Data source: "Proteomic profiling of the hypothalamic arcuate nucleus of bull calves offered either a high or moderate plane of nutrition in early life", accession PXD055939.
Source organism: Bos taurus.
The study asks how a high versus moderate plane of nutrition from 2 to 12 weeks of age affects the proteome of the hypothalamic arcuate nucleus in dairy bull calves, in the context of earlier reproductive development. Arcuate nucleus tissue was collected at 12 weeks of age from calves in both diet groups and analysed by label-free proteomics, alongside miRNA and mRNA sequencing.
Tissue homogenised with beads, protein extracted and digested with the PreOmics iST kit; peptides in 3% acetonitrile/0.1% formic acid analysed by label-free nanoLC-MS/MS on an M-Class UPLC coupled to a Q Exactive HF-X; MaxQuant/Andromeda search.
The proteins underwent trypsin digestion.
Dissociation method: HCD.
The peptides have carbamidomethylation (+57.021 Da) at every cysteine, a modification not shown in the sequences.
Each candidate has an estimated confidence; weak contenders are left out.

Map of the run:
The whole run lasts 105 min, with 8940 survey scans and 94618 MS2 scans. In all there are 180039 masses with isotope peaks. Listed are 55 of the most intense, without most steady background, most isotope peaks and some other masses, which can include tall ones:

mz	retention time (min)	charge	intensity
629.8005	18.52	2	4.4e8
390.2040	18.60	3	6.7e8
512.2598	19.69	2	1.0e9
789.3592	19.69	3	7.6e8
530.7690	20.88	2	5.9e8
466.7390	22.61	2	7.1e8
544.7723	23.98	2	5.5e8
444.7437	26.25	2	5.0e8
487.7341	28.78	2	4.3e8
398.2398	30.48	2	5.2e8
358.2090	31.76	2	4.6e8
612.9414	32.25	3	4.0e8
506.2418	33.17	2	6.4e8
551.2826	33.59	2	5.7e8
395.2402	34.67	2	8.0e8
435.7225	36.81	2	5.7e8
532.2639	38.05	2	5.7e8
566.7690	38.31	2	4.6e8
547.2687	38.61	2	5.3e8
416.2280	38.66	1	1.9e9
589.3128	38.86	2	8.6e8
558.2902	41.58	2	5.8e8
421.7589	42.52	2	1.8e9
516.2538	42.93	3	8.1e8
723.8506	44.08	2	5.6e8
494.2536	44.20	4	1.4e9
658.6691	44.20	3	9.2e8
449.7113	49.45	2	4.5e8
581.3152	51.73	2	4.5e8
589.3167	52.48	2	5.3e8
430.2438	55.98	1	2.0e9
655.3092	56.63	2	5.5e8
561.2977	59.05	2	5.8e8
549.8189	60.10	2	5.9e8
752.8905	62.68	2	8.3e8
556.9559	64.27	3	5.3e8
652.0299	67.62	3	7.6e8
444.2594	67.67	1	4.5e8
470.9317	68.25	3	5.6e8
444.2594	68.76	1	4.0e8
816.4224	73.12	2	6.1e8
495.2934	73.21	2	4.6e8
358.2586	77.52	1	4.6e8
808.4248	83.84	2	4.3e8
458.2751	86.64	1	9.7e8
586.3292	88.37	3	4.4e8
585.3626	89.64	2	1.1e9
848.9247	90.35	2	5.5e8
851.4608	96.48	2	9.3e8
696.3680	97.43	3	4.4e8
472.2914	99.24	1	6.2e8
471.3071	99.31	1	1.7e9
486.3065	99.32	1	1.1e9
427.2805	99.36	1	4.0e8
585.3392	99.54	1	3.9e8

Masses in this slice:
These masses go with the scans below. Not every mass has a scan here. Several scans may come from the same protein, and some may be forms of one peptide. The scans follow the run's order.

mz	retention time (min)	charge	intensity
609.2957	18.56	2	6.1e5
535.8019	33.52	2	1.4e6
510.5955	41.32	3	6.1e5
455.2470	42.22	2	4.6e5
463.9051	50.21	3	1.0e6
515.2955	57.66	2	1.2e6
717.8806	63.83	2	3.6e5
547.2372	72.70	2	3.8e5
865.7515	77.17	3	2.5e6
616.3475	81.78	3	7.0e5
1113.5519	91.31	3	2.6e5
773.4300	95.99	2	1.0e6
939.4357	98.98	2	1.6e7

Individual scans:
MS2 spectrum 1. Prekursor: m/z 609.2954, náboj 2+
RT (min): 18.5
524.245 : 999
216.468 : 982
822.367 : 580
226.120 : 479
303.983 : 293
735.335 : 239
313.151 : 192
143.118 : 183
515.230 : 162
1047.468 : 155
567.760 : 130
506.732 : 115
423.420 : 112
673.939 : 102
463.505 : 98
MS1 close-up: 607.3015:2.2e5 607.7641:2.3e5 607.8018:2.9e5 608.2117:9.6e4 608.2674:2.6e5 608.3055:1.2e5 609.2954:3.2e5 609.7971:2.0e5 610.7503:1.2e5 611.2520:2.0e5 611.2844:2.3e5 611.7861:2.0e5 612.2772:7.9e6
ID: AVPQSPENM[+15.9949]TK, 90%
Source protein: Vacuolar protein sorting 13 homolog C (VPS13C, E1BPX1)
Ion assignments:
524.245 : 999 <y9(2+)>
216.468 : 982 <unknown>
822.367 : 580 <y7>
226.120 : 479 <PQ internal>
303.983 : 293 <unknown>
735.335 : 239 <y6>
313.151 : 192 <PQS internal>
143.118 : 183 <a2>
515.230 : 162 <y9-18(2+)>
1047.468 : 155 <y9>
567.760 : 130 <unknown>
506.732 : 115 <unknown>
423.420 : 112 <unknown>
673.939 : 102 <unknown>
463.505 : 98 <unknown>

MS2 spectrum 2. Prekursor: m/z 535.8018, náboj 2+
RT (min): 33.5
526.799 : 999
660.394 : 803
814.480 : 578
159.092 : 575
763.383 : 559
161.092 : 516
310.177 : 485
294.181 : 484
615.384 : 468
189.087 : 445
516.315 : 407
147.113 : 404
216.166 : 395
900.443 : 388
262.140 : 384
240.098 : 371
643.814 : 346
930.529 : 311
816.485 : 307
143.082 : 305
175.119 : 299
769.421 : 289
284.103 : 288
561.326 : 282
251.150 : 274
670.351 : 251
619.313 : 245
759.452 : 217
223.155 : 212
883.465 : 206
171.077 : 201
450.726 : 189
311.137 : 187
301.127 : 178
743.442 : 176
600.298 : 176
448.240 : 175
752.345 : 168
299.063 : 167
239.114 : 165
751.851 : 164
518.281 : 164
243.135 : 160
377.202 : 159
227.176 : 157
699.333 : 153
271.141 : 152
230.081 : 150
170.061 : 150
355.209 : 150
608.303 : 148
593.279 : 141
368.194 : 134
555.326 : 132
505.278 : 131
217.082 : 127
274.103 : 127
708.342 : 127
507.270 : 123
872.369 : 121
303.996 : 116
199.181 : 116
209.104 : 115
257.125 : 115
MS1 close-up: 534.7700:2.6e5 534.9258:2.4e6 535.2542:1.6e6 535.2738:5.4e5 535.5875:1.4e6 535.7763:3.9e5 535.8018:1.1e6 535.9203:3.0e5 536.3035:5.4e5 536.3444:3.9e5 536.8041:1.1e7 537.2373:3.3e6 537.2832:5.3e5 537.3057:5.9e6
ID: QQAQVEVIR, 99%
Source protein: Vacuolar protein sorting 13 homolog C (VPS13C, E1BPX1)
Ion assignments:
526.799 : 999 <prec-18(2+)>
660.394 : 803 <unknown>
814.480 : 578 <y7>
159.092 : 575 <unknown>
763.383 : 559 <unknown>
161.092 : 516 <unknown>
310.177 : 485 <unknown>
294.181 : 484 <unknown>
615.384 : 468 <y5>
189.087 : 445 <unknown>
516.315 : 407 <y4>
147.113 : 404 <unknown>
216.166 : 395 <unknown>
900.443 : 388 <unknown>
262.140 : 384 <unknown>
240.098 : 371 <b2-17>
643.814 : 346 <unknown>
930.529 : 311 <unknown>
816.485 : 307 <unknown>
143.082 : 305 <unknown>
175.119 : 299 <y1>
769.421 : 289 <unknown>
284.103 : 288 <unknown>
561.326 : 282 <unknown>
251.150 : 274 <unknown>
670.351 : 251 <unknown>
619.313 : 245 <unknown>
759.452 : 217 <unknown>
223.155 : 212 <unknown>
883.465 : 206 <unknown>
171.077 : 201 <unknown>
450.726 : 189 <unknown>
311.137 : 187 <b3-17>
301.127 : 178 <unknown>
743.442 : 176 <y6>
600.298 : 176 <unknown>
448.240 : 175 <unknown>
752.345 : 168 <unknown>
299.063 : 167 <unknown>
239.114 : 165 <b2-18>
751.851 : 164 <unknown>
518.281 : 164 <unknown>
243.135 : 160 <unknown>
377.202 : 159 <unknown>
227.176 : 157 <unknown>
699.333 : 153 <unknown>
271.141 : 152 <unknown>
230.081 : 150 <unknown>
170.061 : 150 <unknown>
355.209 : 150 <unknown>
608.303 : 148 <unknown>
593.279 : 141 <unknown>
368.194 : 134 <unknown>
555.326 : 132 <unknown>
505.278 : 131 <unknown>
217.082 : 127 <unknown>
274.103 : 127 <unknown>
708.342 : 127 <unknown>
507.270 : 123 <unknown>
872.369 : 121 <unknown>
303.996 : 116 <unknown>
199.181 : 116 <unknown>
209.104 : 115 <unknown>
257.125 : 115 <b2>

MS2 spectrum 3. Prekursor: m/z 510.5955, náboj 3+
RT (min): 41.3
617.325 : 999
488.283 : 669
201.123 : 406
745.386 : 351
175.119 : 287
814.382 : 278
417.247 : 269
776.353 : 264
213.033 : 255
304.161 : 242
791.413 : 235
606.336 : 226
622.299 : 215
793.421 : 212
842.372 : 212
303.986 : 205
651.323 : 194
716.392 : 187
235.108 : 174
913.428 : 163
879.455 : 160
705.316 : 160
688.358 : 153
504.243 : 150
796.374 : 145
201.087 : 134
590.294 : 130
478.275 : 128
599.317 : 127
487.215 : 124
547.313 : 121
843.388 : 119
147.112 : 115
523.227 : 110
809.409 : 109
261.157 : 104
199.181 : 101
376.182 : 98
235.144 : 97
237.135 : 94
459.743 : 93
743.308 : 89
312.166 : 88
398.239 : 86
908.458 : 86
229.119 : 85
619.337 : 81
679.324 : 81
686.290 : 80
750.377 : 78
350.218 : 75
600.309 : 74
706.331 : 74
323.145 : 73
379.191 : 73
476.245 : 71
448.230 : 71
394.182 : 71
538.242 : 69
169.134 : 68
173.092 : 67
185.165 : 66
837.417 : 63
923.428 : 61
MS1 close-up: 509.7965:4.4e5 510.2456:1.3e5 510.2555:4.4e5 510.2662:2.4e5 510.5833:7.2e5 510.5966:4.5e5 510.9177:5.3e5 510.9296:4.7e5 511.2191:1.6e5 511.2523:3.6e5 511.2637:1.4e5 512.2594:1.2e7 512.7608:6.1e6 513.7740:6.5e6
ID: TNHQGIYVLQDNK, 99%
Source protein: Trafficking protein particle complex subunit 6B (TRAPPC6B, Q32L78)
Ion assignments:
617.325 : 999 <y5>
488.283 : 669 <unknown>
201.123 : 406 <unknown>
745.386 : 351 <unknown>
175.119 : 287 <unknown>
814.382 : 278 <b7>
417.247 : 269 <unknown>
776.353 : 264 <unknown>
213.033 : 255 <unknown>
304.161 : 242 <unknown>
791.413 : 235 <unknown>
606.336 : 226 <unknown>
622.299 : 215 <unknown>
793.421 : 212 <unknown>
842.372 : 212 <unknown>
303.986 : 205 <unknown>
651.323 : 194 <b6>
716.392 : 187 <y6>
235.108 : 174 <unknown>
913.428 : 163 <unknown>
879.455 : 160 <y7>
705.316 : 160 <unknown>
688.358 : 153 <unknown>
504.243 : 150 <y4>
796.374 : 145 <b7-18>
201.087 : 134 <unknown>
590.294 : 130 <unknown>
478.275 : 128 <unknown>
599.317 : 127 <y5-18>
487.215 : 124 <y4-17>
547.313 : 121 <unknown>
843.388 : 119 <unknown>
147.112 : 115 <y1>
523.227 : 110 <unknown>
809.409 : 109 <unknown>
261.157 : 104 <y2>
199.181 : 101 <unknown>
376.182 : 98 <y3>
235.144 : 97 <unknown>
237.135 : 94 <unknown>
459.743 : 93 <unknown>
743.308 : 89 <unknown>
312.166 : 88 <unknown>
398.239 : 86 <unknown>
908.458 : 86 <unknown>
229.119 : 85 <unknown>
619.337 : 81 <unknown>
679.324 : 81 <unknown>
686.290 : 80 <unknown>
750.377 : 78 <unknown>
350.218 : 75 <unknown>
600.309 : 74 <unknown>
706.331 : 74 <unknown>
323.145 : 73 <HQG internal>
379.191 : 73 <unknown>
476.245 : 71 <unknown>
448.230 : 71 <b8-18(2+)>
394.182 : 71 <unknown>
538.242 : 69 <b5>
169.134 : 68 <unknown>
173.092 : 67 <unknown>
185.165 : 66 <unknown>
837.417 : 63 <unknown>
923.428 : 61 <unknown>
Further peaks fit a co-eluting peptide: VGGHAAEYGAEALER (3+, m/z 510.58): y1 175.119, y2 304.161, y3 417.247, y4 488.283, y6 688.358, y7 745.386

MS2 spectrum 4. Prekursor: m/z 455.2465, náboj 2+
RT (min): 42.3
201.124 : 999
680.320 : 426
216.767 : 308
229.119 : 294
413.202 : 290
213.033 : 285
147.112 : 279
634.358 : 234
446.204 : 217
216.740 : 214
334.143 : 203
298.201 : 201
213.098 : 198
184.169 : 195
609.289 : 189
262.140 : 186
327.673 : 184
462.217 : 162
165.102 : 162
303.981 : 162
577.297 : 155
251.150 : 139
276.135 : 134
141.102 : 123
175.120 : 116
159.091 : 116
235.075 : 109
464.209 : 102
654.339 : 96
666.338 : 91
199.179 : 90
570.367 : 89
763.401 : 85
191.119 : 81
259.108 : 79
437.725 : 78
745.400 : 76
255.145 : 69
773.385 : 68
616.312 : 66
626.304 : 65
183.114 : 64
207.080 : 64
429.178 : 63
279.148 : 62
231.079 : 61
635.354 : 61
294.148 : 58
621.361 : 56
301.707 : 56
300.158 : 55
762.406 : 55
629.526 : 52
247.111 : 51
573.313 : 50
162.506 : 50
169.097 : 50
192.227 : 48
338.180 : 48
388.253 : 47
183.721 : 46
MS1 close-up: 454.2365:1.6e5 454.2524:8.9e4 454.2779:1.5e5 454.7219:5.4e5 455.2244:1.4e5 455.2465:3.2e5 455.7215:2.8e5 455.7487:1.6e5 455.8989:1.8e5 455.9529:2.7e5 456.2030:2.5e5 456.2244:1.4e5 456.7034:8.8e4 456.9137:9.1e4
ID: FQVM[+15.9949]IQK, 60%
Source protein: Trafficking protein particle complex subunit 6B (TRAPPC6B, Q32L78), if the peptide is right
Ion assignments:
201.124 : 999 <unknown>
680.320 : 426 <unknown>
216.767 : 308 <unknown>
229.119 : 294 <unknown>
413.202 : 290 <unknown>
213.033 : 285 <unknown>
147.112 : 279 <y1>
634.358 : 234 <y5>
446.204 : 217 <unknown>
216.740 : 214 <unknown>
334.143 : 203 <unknown>
298.201 : 201 <unknown>
213.098 : 198 <unknown>
184.169 : 195 <unknown>
609.289 : 189 <unknown>
262.140 : 186 <unknown>
327.673 : 184 <unknown>
462.217 : 162 <unknown>
165.102 : 162 <unknown>
303.981 : 162 <unknown>
577.297 : 155 <unknown>
251.150 : 139 <unknown>
276.135 : 134 <b2>
141.102 : 123 <unknown>
175.120 : 116 <unknown>
159.091 : 116 <unknown>
235.075 : 109 <unknown>
464.209 : 102 <unknown>
654.339 : 96 <unknown>
666.338 : 91 <unknown>
199.179 : 90 <unknown>
570.367 : 89 <unknown>
763.401 : 85 <unknown>
191.119 : 81 <unknown>
259.108 : 79 <b2-17>
437.725 : 78 <unknown>
745.400 : 76 <y6-17>
255.145 : 69 <unknown>
773.385 : 68 <unknown>
616.312 : 66 <unknown>
626.304 : 65 <unknown>
183.114 : 64 <unknown>
207.080 : 64 <unknown>
429.178 : 63 <unknown>
279.148 : 62 <unknown>
231.079 : 61 <unknown>
635.354 : 61 <unknown>
294.148 : 58 <unknown>
621.361 : 56 <unknown>
301.707 : 56 <unknown>
300.158 : 55 <unknown>
762.406 : 55 <y6>
629.526 : 52 <unknown>
247.111 : 51 <unknown>
573.313 : 50 <unknown>
162.506 : 50 <unknown>
169.097 : 50 <unknown>
192.227 : 48 <unknown>
338.180 : 48 <unknown>
388.253 : 47 <y3>
183.721 : 46 <unknown>

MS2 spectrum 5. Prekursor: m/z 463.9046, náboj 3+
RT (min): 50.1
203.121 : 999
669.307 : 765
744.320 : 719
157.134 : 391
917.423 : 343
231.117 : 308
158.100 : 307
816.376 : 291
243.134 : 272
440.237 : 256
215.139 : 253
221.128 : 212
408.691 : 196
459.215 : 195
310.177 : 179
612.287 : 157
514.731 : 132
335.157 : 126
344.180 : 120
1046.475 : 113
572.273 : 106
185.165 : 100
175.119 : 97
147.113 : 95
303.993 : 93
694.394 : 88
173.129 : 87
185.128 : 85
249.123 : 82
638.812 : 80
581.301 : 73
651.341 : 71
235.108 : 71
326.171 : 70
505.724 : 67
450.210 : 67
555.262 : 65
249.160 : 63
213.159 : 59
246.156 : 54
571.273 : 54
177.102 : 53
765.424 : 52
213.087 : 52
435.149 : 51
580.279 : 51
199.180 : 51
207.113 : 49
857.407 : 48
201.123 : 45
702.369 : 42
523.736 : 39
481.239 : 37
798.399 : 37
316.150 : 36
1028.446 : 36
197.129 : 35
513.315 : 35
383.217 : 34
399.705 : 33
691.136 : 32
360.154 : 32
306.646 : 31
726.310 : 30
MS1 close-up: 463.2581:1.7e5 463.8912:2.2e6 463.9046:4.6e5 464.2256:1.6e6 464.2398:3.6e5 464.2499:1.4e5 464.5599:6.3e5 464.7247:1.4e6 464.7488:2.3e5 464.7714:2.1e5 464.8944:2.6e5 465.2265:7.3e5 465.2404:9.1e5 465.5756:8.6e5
ID: ISLDYHEIQGSK, 90%
Source protein: Vacuolar protein sorting 13 homolog C (VPS13C, E1BPX1)
Ion assignments:
203.121 : 999 <unknown>
669.307 : 765 <unknown>
744.320 : 719 <unknown>
157.134 : 391 <unknown>
917.423 : 343 <unknown>
231.117 : 308 <unknown>
158.100 : 307 <unknown>
816.376 : 291 <unknown>
243.134 : 272 <unknown>
440.237 : 256 <unknown>
215.139 : 253 <unknown>
221.128 : 212 <unknown>
408.691 : 196 <unknown>
459.215 : 195 <unknown>
310.177 : 179 <unknown>
612.287 : 157 <unknown>
514.731 : 132 <unknown>
335.157 : 126 <unknown>
344.180 : 120 <unknown>
1046.475 : 113 <unknown>
572.273 : 106 <unknown>
185.165 : 100 <unknown>
175.119 : 97 <unknown>
147.113 : 95 <y1>
303.993 : 93 <unknown>
694.394 : 88 <unknown>
173.129 : 87 <a2>
185.128 : 85 <unknown>
249.123 : 82 <unknown>
638.812 : 80 <y11(2+)>
581.301 : 73 <unknown>
651.341 : 71 <unknown>
235.108 : 71 <unknown>
326.171 : 70 <unknown>
505.724 : 67 <unknown>
450.210 : 67 <unknown>
555.262 : 65 <unknown>
249.160 : 63 <unknown>
213.159 : 59 <unknown>
246.156 : 54 <unknown>
571.273 : 54 <unknown>
177.102 : 53 <unknown>
765.424 : 52 <unknown>
213.087 : 52 <unknown>
435.149 : 51 <unknown>
580.279 : 51 <unknown>
199.180 : 51 <unknown>
207.113 : 49 <unknown>
857.407 : 48 <unknown>
201.123 : 45 <b2>
702.369 : 42 <unknown>
523.736 : 39 <unknown>
481.239 : 37 <y8(2+)>
798.399 : 37 <y7>
316.150 : 36 <unknown>
1028.446 : 36 <unknown>
197.129 : 35 <unknown>
513.315 : 35 <unknown>
383.217 : 34 <unknown>
399.705 : 33 <y7(2+)>
691.136 : 32 <unknown>
360.154 : 32 <unknown>
306.646 : 31 <unknown>
726.310 : 30 <unknown>
Further peaks fit a co-eluting peptide: MVLETFGGDGHAR (3+, m/z 463.89): y1 175.119, b2 231.117, y2 246.156, y3 383.217, y4 440.237, y5 555.262, y6 612.287, y7 669.307, y8 816.376, y9 917.423

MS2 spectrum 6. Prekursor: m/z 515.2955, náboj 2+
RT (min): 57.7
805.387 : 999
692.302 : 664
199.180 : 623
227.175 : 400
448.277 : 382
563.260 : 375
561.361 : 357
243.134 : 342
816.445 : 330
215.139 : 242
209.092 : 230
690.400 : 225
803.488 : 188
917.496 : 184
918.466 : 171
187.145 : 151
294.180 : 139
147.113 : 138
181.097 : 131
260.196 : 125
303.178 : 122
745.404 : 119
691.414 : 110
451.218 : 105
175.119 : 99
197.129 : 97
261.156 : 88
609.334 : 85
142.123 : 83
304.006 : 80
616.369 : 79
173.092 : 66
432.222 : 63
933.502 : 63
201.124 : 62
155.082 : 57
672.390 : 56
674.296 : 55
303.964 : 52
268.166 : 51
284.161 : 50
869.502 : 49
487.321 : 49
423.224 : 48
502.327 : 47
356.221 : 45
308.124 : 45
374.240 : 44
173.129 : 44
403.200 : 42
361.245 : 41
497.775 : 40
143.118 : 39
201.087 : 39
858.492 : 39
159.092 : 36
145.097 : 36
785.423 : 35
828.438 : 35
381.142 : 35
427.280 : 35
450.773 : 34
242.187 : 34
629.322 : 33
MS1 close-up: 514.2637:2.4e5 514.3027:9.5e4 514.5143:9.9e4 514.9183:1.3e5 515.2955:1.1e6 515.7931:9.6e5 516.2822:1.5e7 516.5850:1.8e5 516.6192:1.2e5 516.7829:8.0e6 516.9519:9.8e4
ID: EPLEISTLK, 99%
Source protein: Vacuolar protein sorting 13 homolog C (VPS13C, E1BPX1)
Ion assignments:
805.387 : 999 <unknown>
692.302 : 664 <unknown>
199.180 : 623 <unknown>
227.175 : 400 <unknown>
448.277 : 382 <y4>
563.260 : 375 <unknown>
561.361 : 357 <y5>
243.134 : 342 <unknown>
816.445 : 330 <unknown>
215.139 : 242 <unknown>
209.092 : 230 <b2-18>
690.400 : 225 <y6>
803.488 : 188 <y7>
917.496 : 184 <unknown>
918.466 : 171 <unknown>
187.145 : 151 <unknown>
294.180 : 139 <unknown>
147.113 : 138 <y1>
181.097 : 131 <unknown>
260.196 : 125 <y2>
303.178 : 122 <unknown>
745.404 : 119 <unknown>
691.414 : 110 <unknown>
451.218 : 105 <b4-18>
175.119 : 99 <unknown>
197.129 : 97 <unknown>
261.156 : 88 <unknown>
609.334 : 85 <unknown>
142.123 : 83 <unknown>
304.006 : 80 <unknown>
616.369 : 79 <unknown>
173.092 : 66 <unknown>
432.222 : 63 <unknown>
933.502 : 63 <unknown>
201.124 : 62 <unknown>
155.082 : 57 <unknown>
672.390 : 56 <y6-18>
674.296 : 55 <unknown>
303.964 : 52 <unknown>
268.166 : 51 <unknown>
284.161 : 50 <unknown>
869.502 : 49 <unknown>
487.321 : 49 <unknown>
423.224 : 48 <unknown>
502.327 : 47 <unknown>
356.221 : 45 <unknown>
308.124 : 45 <unknown>
374.240 : 44 <unknown>
173.129 : 44 <unknown>
403.200 : 42 <unknown>
361.245 : 41 <y3>
497.775 : 40 <unknown>
143.118 : 39 <unknown>
201.087 : 39 <unknown>
858.492 : 39 <unknown>
159.092 : 36 <unknown>
145.097 : 36 <unknown>
785.423 : 35 <unknown>
828.438 : 35 <unknown>
381.142 : 35 <unknown>
427.280 : 35 <unknown>
450.773 : 34 <y8(2+)>
242.187 : 34 <y2-18>
629.322 : 33 <unknown>
Further peaks fit a co-eluting peptide: LLIEMEQR (2+, m/z 516.28): y1 175.119, b2 227.175, y2 303.178, y3 432.222, y4 563.260, y5 692.302, y6 805.387, y7 918.466

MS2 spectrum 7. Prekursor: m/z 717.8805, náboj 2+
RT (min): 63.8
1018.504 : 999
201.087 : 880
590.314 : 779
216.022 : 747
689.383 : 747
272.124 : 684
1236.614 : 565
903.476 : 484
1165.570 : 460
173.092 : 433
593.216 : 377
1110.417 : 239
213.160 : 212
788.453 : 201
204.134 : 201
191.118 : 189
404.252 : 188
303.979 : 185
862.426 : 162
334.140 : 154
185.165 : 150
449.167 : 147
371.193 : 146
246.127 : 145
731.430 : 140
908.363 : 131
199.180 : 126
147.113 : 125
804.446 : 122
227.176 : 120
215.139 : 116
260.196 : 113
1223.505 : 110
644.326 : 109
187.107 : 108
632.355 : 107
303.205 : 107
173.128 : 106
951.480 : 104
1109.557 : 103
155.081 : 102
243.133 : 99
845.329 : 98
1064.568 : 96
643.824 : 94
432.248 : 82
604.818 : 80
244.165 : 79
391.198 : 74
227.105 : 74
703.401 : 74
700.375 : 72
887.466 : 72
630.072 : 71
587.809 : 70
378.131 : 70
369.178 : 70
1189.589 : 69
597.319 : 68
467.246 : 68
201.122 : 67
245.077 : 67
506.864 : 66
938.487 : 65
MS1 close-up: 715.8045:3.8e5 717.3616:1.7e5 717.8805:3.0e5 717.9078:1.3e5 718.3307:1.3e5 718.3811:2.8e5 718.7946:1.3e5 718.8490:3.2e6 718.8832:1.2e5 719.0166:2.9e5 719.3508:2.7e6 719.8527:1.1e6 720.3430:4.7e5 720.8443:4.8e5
ID: LEQIM[+15.9949]TASLGDLK, 90%
Source protein: Vacuolar protein sorting 13 homolog C (VPS13C, E1BPX1)
Ion assignments:
1018.504 : 999 <unknown>
201.087 : 880 <unknown>
590.314 : 779 <unknown>
216.022 : 747 <unknown>
689.383 : 747 <unknown>
272.124 : 684 <unknown>
1236.614 : 565 <unknown>
903.476 : 484 <unknown>
1165.570 : 460 <unknown>
173.092 : 433 <unknown>
593.216 : 377 <unknown>
1110.417 : 239 <unknown>
213.160 : 212 <unknown>
788.453 : 201 <unknown>
204.134 : 201 <unknown>
191.118 : 189 <unknown>
404.252 : 188 <unknown>
303.979 : 185 <unknown>
862.426 : 162 <unknown>
334.140 : 154 <unknown>
185.165 : 150 <unknown>
449.167 : 147 <unknown>
371.193 : 146 <b3>
246.127 : 145 <unknown>
731.430 : 140 <unknown>
908.363 : 131 <unknown>
199.180 : 126 <unknown>
147.113 : 125 <y1>
804.446 : 122 <y8>
227.176 : 120 <unknown>
215.139 : 116 <a2>
260.196 : 113 <y2>
1223.505 : 110 <unknown>
644.326 : 109 <unknown>
187.107 : 108 <unknown>
632.355 : 107 <y6>
303.205 : 107 <unknown>
173.128 : 106 <unknown>
951.480 : 104 <y9>
1109.557 : 103 <unknown>
155.081 : 102 <unknown>
243.133 : 99 <b2>
845.329 : 98 <unknown>
1064.568 : 96 <y10>
643.824 : 94 <unknown>
432.248 : 82 <y4>
604.818 : 80 <unknown>
244.165 : 79 <unknown>
391.198 : 74 <unknown>
227.105 : 74 <unknown>
703.401 : 74 <y7>
700.375 : 72 <unknown>
887.466 : 72 <unknown>
630.072 : 71 <unknown>
587.809 : 70 <y11-18(2+)>
378.131 : 70 <unknown>
369.178 : 70 <unknown>
1189.589 : 69 <unknown>
597.319 : 68 <unknown>
467.246 : 68 <b4-17>
201.122 : 67 <unknown>
245.077 : 67 <unknown>
506.864 : 66 <unknown>
938.487 : 65 <unknown>

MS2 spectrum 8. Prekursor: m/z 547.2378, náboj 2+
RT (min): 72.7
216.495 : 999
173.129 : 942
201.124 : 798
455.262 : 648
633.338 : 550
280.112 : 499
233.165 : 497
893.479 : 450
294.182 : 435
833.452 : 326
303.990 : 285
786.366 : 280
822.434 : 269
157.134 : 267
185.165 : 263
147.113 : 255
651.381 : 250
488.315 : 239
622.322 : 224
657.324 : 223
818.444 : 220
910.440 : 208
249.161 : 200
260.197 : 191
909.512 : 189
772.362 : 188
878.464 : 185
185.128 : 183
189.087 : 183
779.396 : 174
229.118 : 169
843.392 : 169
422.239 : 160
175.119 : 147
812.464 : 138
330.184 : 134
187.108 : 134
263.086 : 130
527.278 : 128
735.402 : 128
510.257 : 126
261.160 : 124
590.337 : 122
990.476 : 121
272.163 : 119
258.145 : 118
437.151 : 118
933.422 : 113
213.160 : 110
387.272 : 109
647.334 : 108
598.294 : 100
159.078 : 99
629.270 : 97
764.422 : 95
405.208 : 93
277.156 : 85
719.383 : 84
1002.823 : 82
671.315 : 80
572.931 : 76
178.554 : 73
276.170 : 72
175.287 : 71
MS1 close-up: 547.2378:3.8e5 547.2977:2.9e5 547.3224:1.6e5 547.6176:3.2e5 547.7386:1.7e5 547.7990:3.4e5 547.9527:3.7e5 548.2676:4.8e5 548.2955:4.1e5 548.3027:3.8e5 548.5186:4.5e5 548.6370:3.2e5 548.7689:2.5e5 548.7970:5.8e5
ID: CFEFTDFK, 90%
Source protein: Vacuolar protein sorting 13 homolog C (VPS13C, E1BPX1)
Ion assignments:
216.495 : 999 <unknown>
173.129 : 942 <unknown>
201.124 : 798 <unknown>
455.262 : 648 <unknown>
633.338 : 550 <unknown>
280.112 : 499 <a2>
233.165 : 497 <unknown>
893.479 : 450 <unknown>
294.182 : 435 <y2>
833.452 : 326 <unknown>
303.990 : 285 <unknown>
786.366 : 280 <y6>
822.434 : 269 <unknown>
157.134 : 267 <unknown>
185.165 : 263 <unknown>
147.113 : 255 <y1>
651.381 : 250 <unknown>
488.315 : 239 <unknown>
622.322 : 224 <unknown>
657.324 : 223 <y5>
818.444 : 220 <unknown>
910.440 : 208 <unknown>
249.161 : 200 <unknown>
260.197 : 191 <unknown>
909.512 : 189 <unknown>
772.362 : 188 <unknown>
878.464 : 185 <unknown>
185.128 : 183 <unknown>
189.087 : 183 <unknown>
779.396 : 174 <unknown>
229.118 : 169 <unknown>
843.392 : 169 <unknown>
422.239 : 160 <unknown>
175.119 : 147 <unknown>
812.464 : 138 <unknown>
330.184 : 134 <unknown>
187.108 : 134 <unknown>
263.086 : 130 <unknown>
527.278 : 128 <unknown>
735.402 : 128 <unknown>
510.257 : 126 <y4>
261.160 : 124 <unknown>
590.337 : 122 <unknown>
990.476 : 121 <unknown>
272.163 : 119 <unknown>
258.145 : 118 <unknown>
437.151 : 118 <b3>
933.422 : 113 <unknown>
213.160 : 110 <unknown>
387.272 : 109 <unknown>
647.334 : 108 <unknown>
598.294 : 100 <unknown>
159.078 : 99 <unknown>
629.270 : 97 <unknown>
764.422 : 95 <unknown>
405.208 : 93 <unknown>
277.156 : 85 <y2-17>
719.383 : 84 <unknown>
1002.823 : 82 <unknown>
671.315 : 80 <unknown>
572.931 : 76 <unknown>
178.554 : 73 <unknown>
276.170 : 72 <y2-18>
175.287 : 71 <unknown>

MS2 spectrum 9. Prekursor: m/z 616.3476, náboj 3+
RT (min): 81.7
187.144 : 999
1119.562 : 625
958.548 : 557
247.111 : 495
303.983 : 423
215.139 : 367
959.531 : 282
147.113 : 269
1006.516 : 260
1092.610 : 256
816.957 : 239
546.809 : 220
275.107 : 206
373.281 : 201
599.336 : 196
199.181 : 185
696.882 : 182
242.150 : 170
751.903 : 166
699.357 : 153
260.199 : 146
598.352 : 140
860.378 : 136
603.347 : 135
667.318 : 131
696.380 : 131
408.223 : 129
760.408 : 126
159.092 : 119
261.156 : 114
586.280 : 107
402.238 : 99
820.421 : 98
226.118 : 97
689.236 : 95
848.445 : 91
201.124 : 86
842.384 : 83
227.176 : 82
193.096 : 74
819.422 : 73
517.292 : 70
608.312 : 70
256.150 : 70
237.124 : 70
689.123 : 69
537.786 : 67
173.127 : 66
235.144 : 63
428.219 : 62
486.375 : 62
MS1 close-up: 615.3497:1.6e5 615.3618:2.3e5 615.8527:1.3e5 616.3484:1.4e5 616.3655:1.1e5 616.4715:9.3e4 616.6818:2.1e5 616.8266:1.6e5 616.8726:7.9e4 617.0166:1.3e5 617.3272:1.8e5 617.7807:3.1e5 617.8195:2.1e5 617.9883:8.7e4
ID: TILQADLPQHDIEILK, 99%
Source protein: Vacuolar protein sorting 13 homolog C (VPS13C, E1BPX1)
Ion assignments:
187.144 : 999 <y3(2+)>
1119.562 : 625 <unknown>
958.548 : 557 <unknown>
247.111 : 495 <unknown>
303.983 : 423 <unknown>
215.139 : 367 <b2>
959.531 : 282 <unknown>
147.113 : 269 <y1>
1006.516 : 260 <unknown>
1092.610 : 256 <y9>
816.957 : 239 <y14(2+)>
546.809 : 220 <y9(2+)>
275.107 : 206 <unknown>
373.281 : 201 <y3>
599.336 : 196 <unknown>
199.181 : 185 <unknown>
696.882 : 182 <y12(2+)+i>
242.150 : 170 <unknown>
751.903 : 166 <y13-17(2+)>
699.357 : 153 <unknown>
260.199 : 146 <y2>
598.352 : 140 <unknown>
860.378 : 136 <unknown>
603.347 : 135 <y10(2+)>
667.318 : 131 <unknown>
696.380 : 131 <y12(2+)>
408.223 : 129 <unknown>
760.408 : 126 <y13(2+)>
159.092 : 119 <unknown>
261.156 : 114 <unknown>
586.280 : 107 <unknown>
402.238 : 99 <unknown>
820.421 : 98 <unknown>
226.118 : 97 <unknown>
689.236 : 95 <unknown>
848.445 : 91 <unknown>
201.124 : 86 <unknown>
842.384 : 83 <unknown>
227.176 : 82 <unknown>
193.096 : 74 <unknown>
819.422 : 73 <unknown>
517.292 : 70 <unknown>
608.312 : 70 <unknown>
256.150 : 70 <unknown>
237.124 : 70 <unknown>
689.123 : 69 <unknown>
537.786 : 67 <unknown>
173.127 : 66 <unknown>
235.144 : 63 <unknown>
428.219 : 62 <unknown>
486.375 : 62 <unknown>

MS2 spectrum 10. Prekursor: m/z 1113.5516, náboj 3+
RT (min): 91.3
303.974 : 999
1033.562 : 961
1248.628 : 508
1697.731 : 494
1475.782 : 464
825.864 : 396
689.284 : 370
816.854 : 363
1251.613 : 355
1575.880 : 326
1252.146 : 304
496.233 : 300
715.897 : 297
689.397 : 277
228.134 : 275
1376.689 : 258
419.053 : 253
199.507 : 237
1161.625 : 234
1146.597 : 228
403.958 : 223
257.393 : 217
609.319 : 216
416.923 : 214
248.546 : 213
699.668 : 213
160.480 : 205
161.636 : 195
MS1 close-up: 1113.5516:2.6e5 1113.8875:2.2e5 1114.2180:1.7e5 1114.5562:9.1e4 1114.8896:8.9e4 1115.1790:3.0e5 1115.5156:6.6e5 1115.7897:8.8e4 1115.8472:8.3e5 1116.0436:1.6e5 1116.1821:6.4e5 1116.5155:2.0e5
ID: IEFETNPESSTADQTLVVQSQPVEVIYDAK at M+1, 60%
Source protein: Vacuolar protein sorting 13 homolog C (VPS13C, E1BPX1), if the peptide is right
Ion assignments:
303.974 : 999 <unknown>
1033.562 : 961 <y9>
1248.628 : 508 <y11>
1697.731 : 494 <unknown>
1475.782 : 464 <y13>
825.864 : 396 <unknown>
689.284 : 370 <unknown>
816.854 : 363 <unknown>
1251.613 : 355 <unknown>
1575.880 : 326 <unknown>
1252.146 : 304 <unknown>
496.233 : 300 <y4>
715.897 : 297 <unknown>
689.397 : 277 <unknown>
228.134 : 275 <unknown>
1376.689 : 258 <y12>
419.053 : 253 <unknown>
199.507 : 237 <unknown>
1161.625 : 234 <y10>
1146.597 : 228 <unknown>
403.958 : 223 <unknown>
257.393 : 217 <unknown>
609.319 : 216 <y5>
416.923 : 214 <unknown>
248.546 : 213 <unknown>
699.668 : 213 <unknown>
160.480 : 205 <unknown>
161.636 : 195 <unknown>

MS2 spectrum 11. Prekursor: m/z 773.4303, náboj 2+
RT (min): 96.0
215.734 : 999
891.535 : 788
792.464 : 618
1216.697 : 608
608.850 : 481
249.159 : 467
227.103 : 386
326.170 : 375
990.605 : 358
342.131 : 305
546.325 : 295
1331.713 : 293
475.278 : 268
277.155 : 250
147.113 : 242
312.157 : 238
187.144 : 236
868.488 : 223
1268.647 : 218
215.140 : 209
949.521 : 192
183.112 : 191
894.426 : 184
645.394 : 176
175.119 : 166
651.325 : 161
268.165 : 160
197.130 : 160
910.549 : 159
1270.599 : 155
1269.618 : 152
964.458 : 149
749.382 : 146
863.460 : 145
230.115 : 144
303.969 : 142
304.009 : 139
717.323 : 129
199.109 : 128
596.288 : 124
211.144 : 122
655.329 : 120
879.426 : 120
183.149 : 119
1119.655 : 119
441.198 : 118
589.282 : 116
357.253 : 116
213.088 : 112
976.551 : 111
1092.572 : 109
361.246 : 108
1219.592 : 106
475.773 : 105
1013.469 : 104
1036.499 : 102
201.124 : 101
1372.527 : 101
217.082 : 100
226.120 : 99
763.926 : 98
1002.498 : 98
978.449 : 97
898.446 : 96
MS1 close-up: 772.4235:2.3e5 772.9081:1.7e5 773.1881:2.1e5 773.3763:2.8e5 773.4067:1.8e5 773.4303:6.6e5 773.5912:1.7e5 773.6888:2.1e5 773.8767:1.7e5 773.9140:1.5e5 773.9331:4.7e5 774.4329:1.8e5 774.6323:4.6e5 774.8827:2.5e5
ID: ITDPEVVFVANLTK, 99%
Source protein: Vacuolar protein sorting 13 homolog C (VPS13C, E1BPX1)
Ion assignments:
215.734 : 999 <unknown>
891.535 : 788 <y8>
792.464 : 618 <y7>
1216.697 : 608 <y11>
608.850 : 481 <y11(2+)>
249.159 : 467 <unknown>
227.103 : 386 <unknown>
326.170 : 375 <PEV internal>
990.605 : 358 <y9>
342.131 : 305 <DPE internal>
546.325 : 295 <y5>
1331.713 : 293 <y12>
475.278 : 268 <unknown>
277.155 : 250 <unknown>
147.113 : 242 <y1>
312.157 : 238 <b3-18>
187.144 : 236 <a2>
868.488 : 223 <unknown>
1268.647 : 218 <unknown>
215.140 : 209 <b2>
949.521 : 192 <unknown>
183.112 : 191 <unknown>
894.426 : 184 <unknown>
645.394 : 176 <y6>
175.119 : 166 <unknown>
651.325 : 161 <unknown>
268.165 : 160 <unknown>
197.130 : 160 <b2-18>
910.549 : 159 <unknown>
1270.599 : 155 <unknown>
1269.618 : 152 <unknown>
964.458 : 149 <unknown>
749.382 : 146 <unknown>
863.460 : 145 <unknown>
230.115 : 144 <unknown>
303.969 : 142 <unknown>
304.009 : 139 <unknown>
717.323 : 129 <unknown>
199.109 : 128 <unknown>
596.288 : 124 <unknown>
211.144 : 122 <unknown>
655.329 : 120 <b6>
879.426 : 120 <unknown>
183.149 : 119 <unknown>
1119.655 : 119 <y10>
441.198 : 118 <DPEV internal>
589.282 : 116 <unknown>
357.253 : 116 <unknown>
213.088 : 112 <unknown>
976.551 : 111 <unknown>
1092.572 : 109 <unknown>
361.246 : 108 <y3>
1219.592 : 106 <unknown>
475.773 : 105 <unknown>
1013.469 : 104 <unknown>
1036.499 : 102 <unknown>
201.124 : 101 <unknown>
1372.527 : 101 <unknown>
217.082 : 100 <unknown>
226.120 : 99 <unknown>
763.926 : 98 <unknown>
1002.498 : 98 <unknown>
978.449 : 97 <unknown>
898.446 : 96 <unknown>

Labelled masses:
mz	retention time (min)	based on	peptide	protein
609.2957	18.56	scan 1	AVPQSPENM[+15.9949]TK	VPS13C
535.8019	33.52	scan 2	QQAQVEVIR	VPS13C
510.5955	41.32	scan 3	TNHQGIYVLQDNK	TRAPPC6B
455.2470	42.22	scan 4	FQVM[+15.9949]IQK (uncertain)	TRAPPC6B, if the peptide is right
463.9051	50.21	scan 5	ISLDYHEIQGSK	VPS13C
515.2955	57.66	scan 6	EPLEISTLK	VPS13C
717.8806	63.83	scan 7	LEQIM[+15.9949]TASLGDLK	VPS13C
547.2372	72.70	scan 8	CFEFTDFK	VPS13C
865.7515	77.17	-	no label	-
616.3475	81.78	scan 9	TILQADLPQHDIEILK	VPS13C
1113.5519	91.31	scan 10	IEFETNPESSTADQTLVVQSQPVEVIYDAK at M+1 (uncertain)	VPS13C, if the peptide is right
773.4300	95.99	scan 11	ITDPEVVFVANLTK	VPS13C
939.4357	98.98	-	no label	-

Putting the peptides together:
- Scans 1, 2, 5, 6, 7, 8, 9 and 11: 8 peptides of Vacuolar protein sorting 13 homolog C (VPS13C, E1BPX1). These scans cover residues 446-454, 962-973, 1393-1401, 1482-1489, 1818-1833, 2065-2075, 2107-2120 and 2141-2153 of its 3753 residues. Scan 10 may belong here too.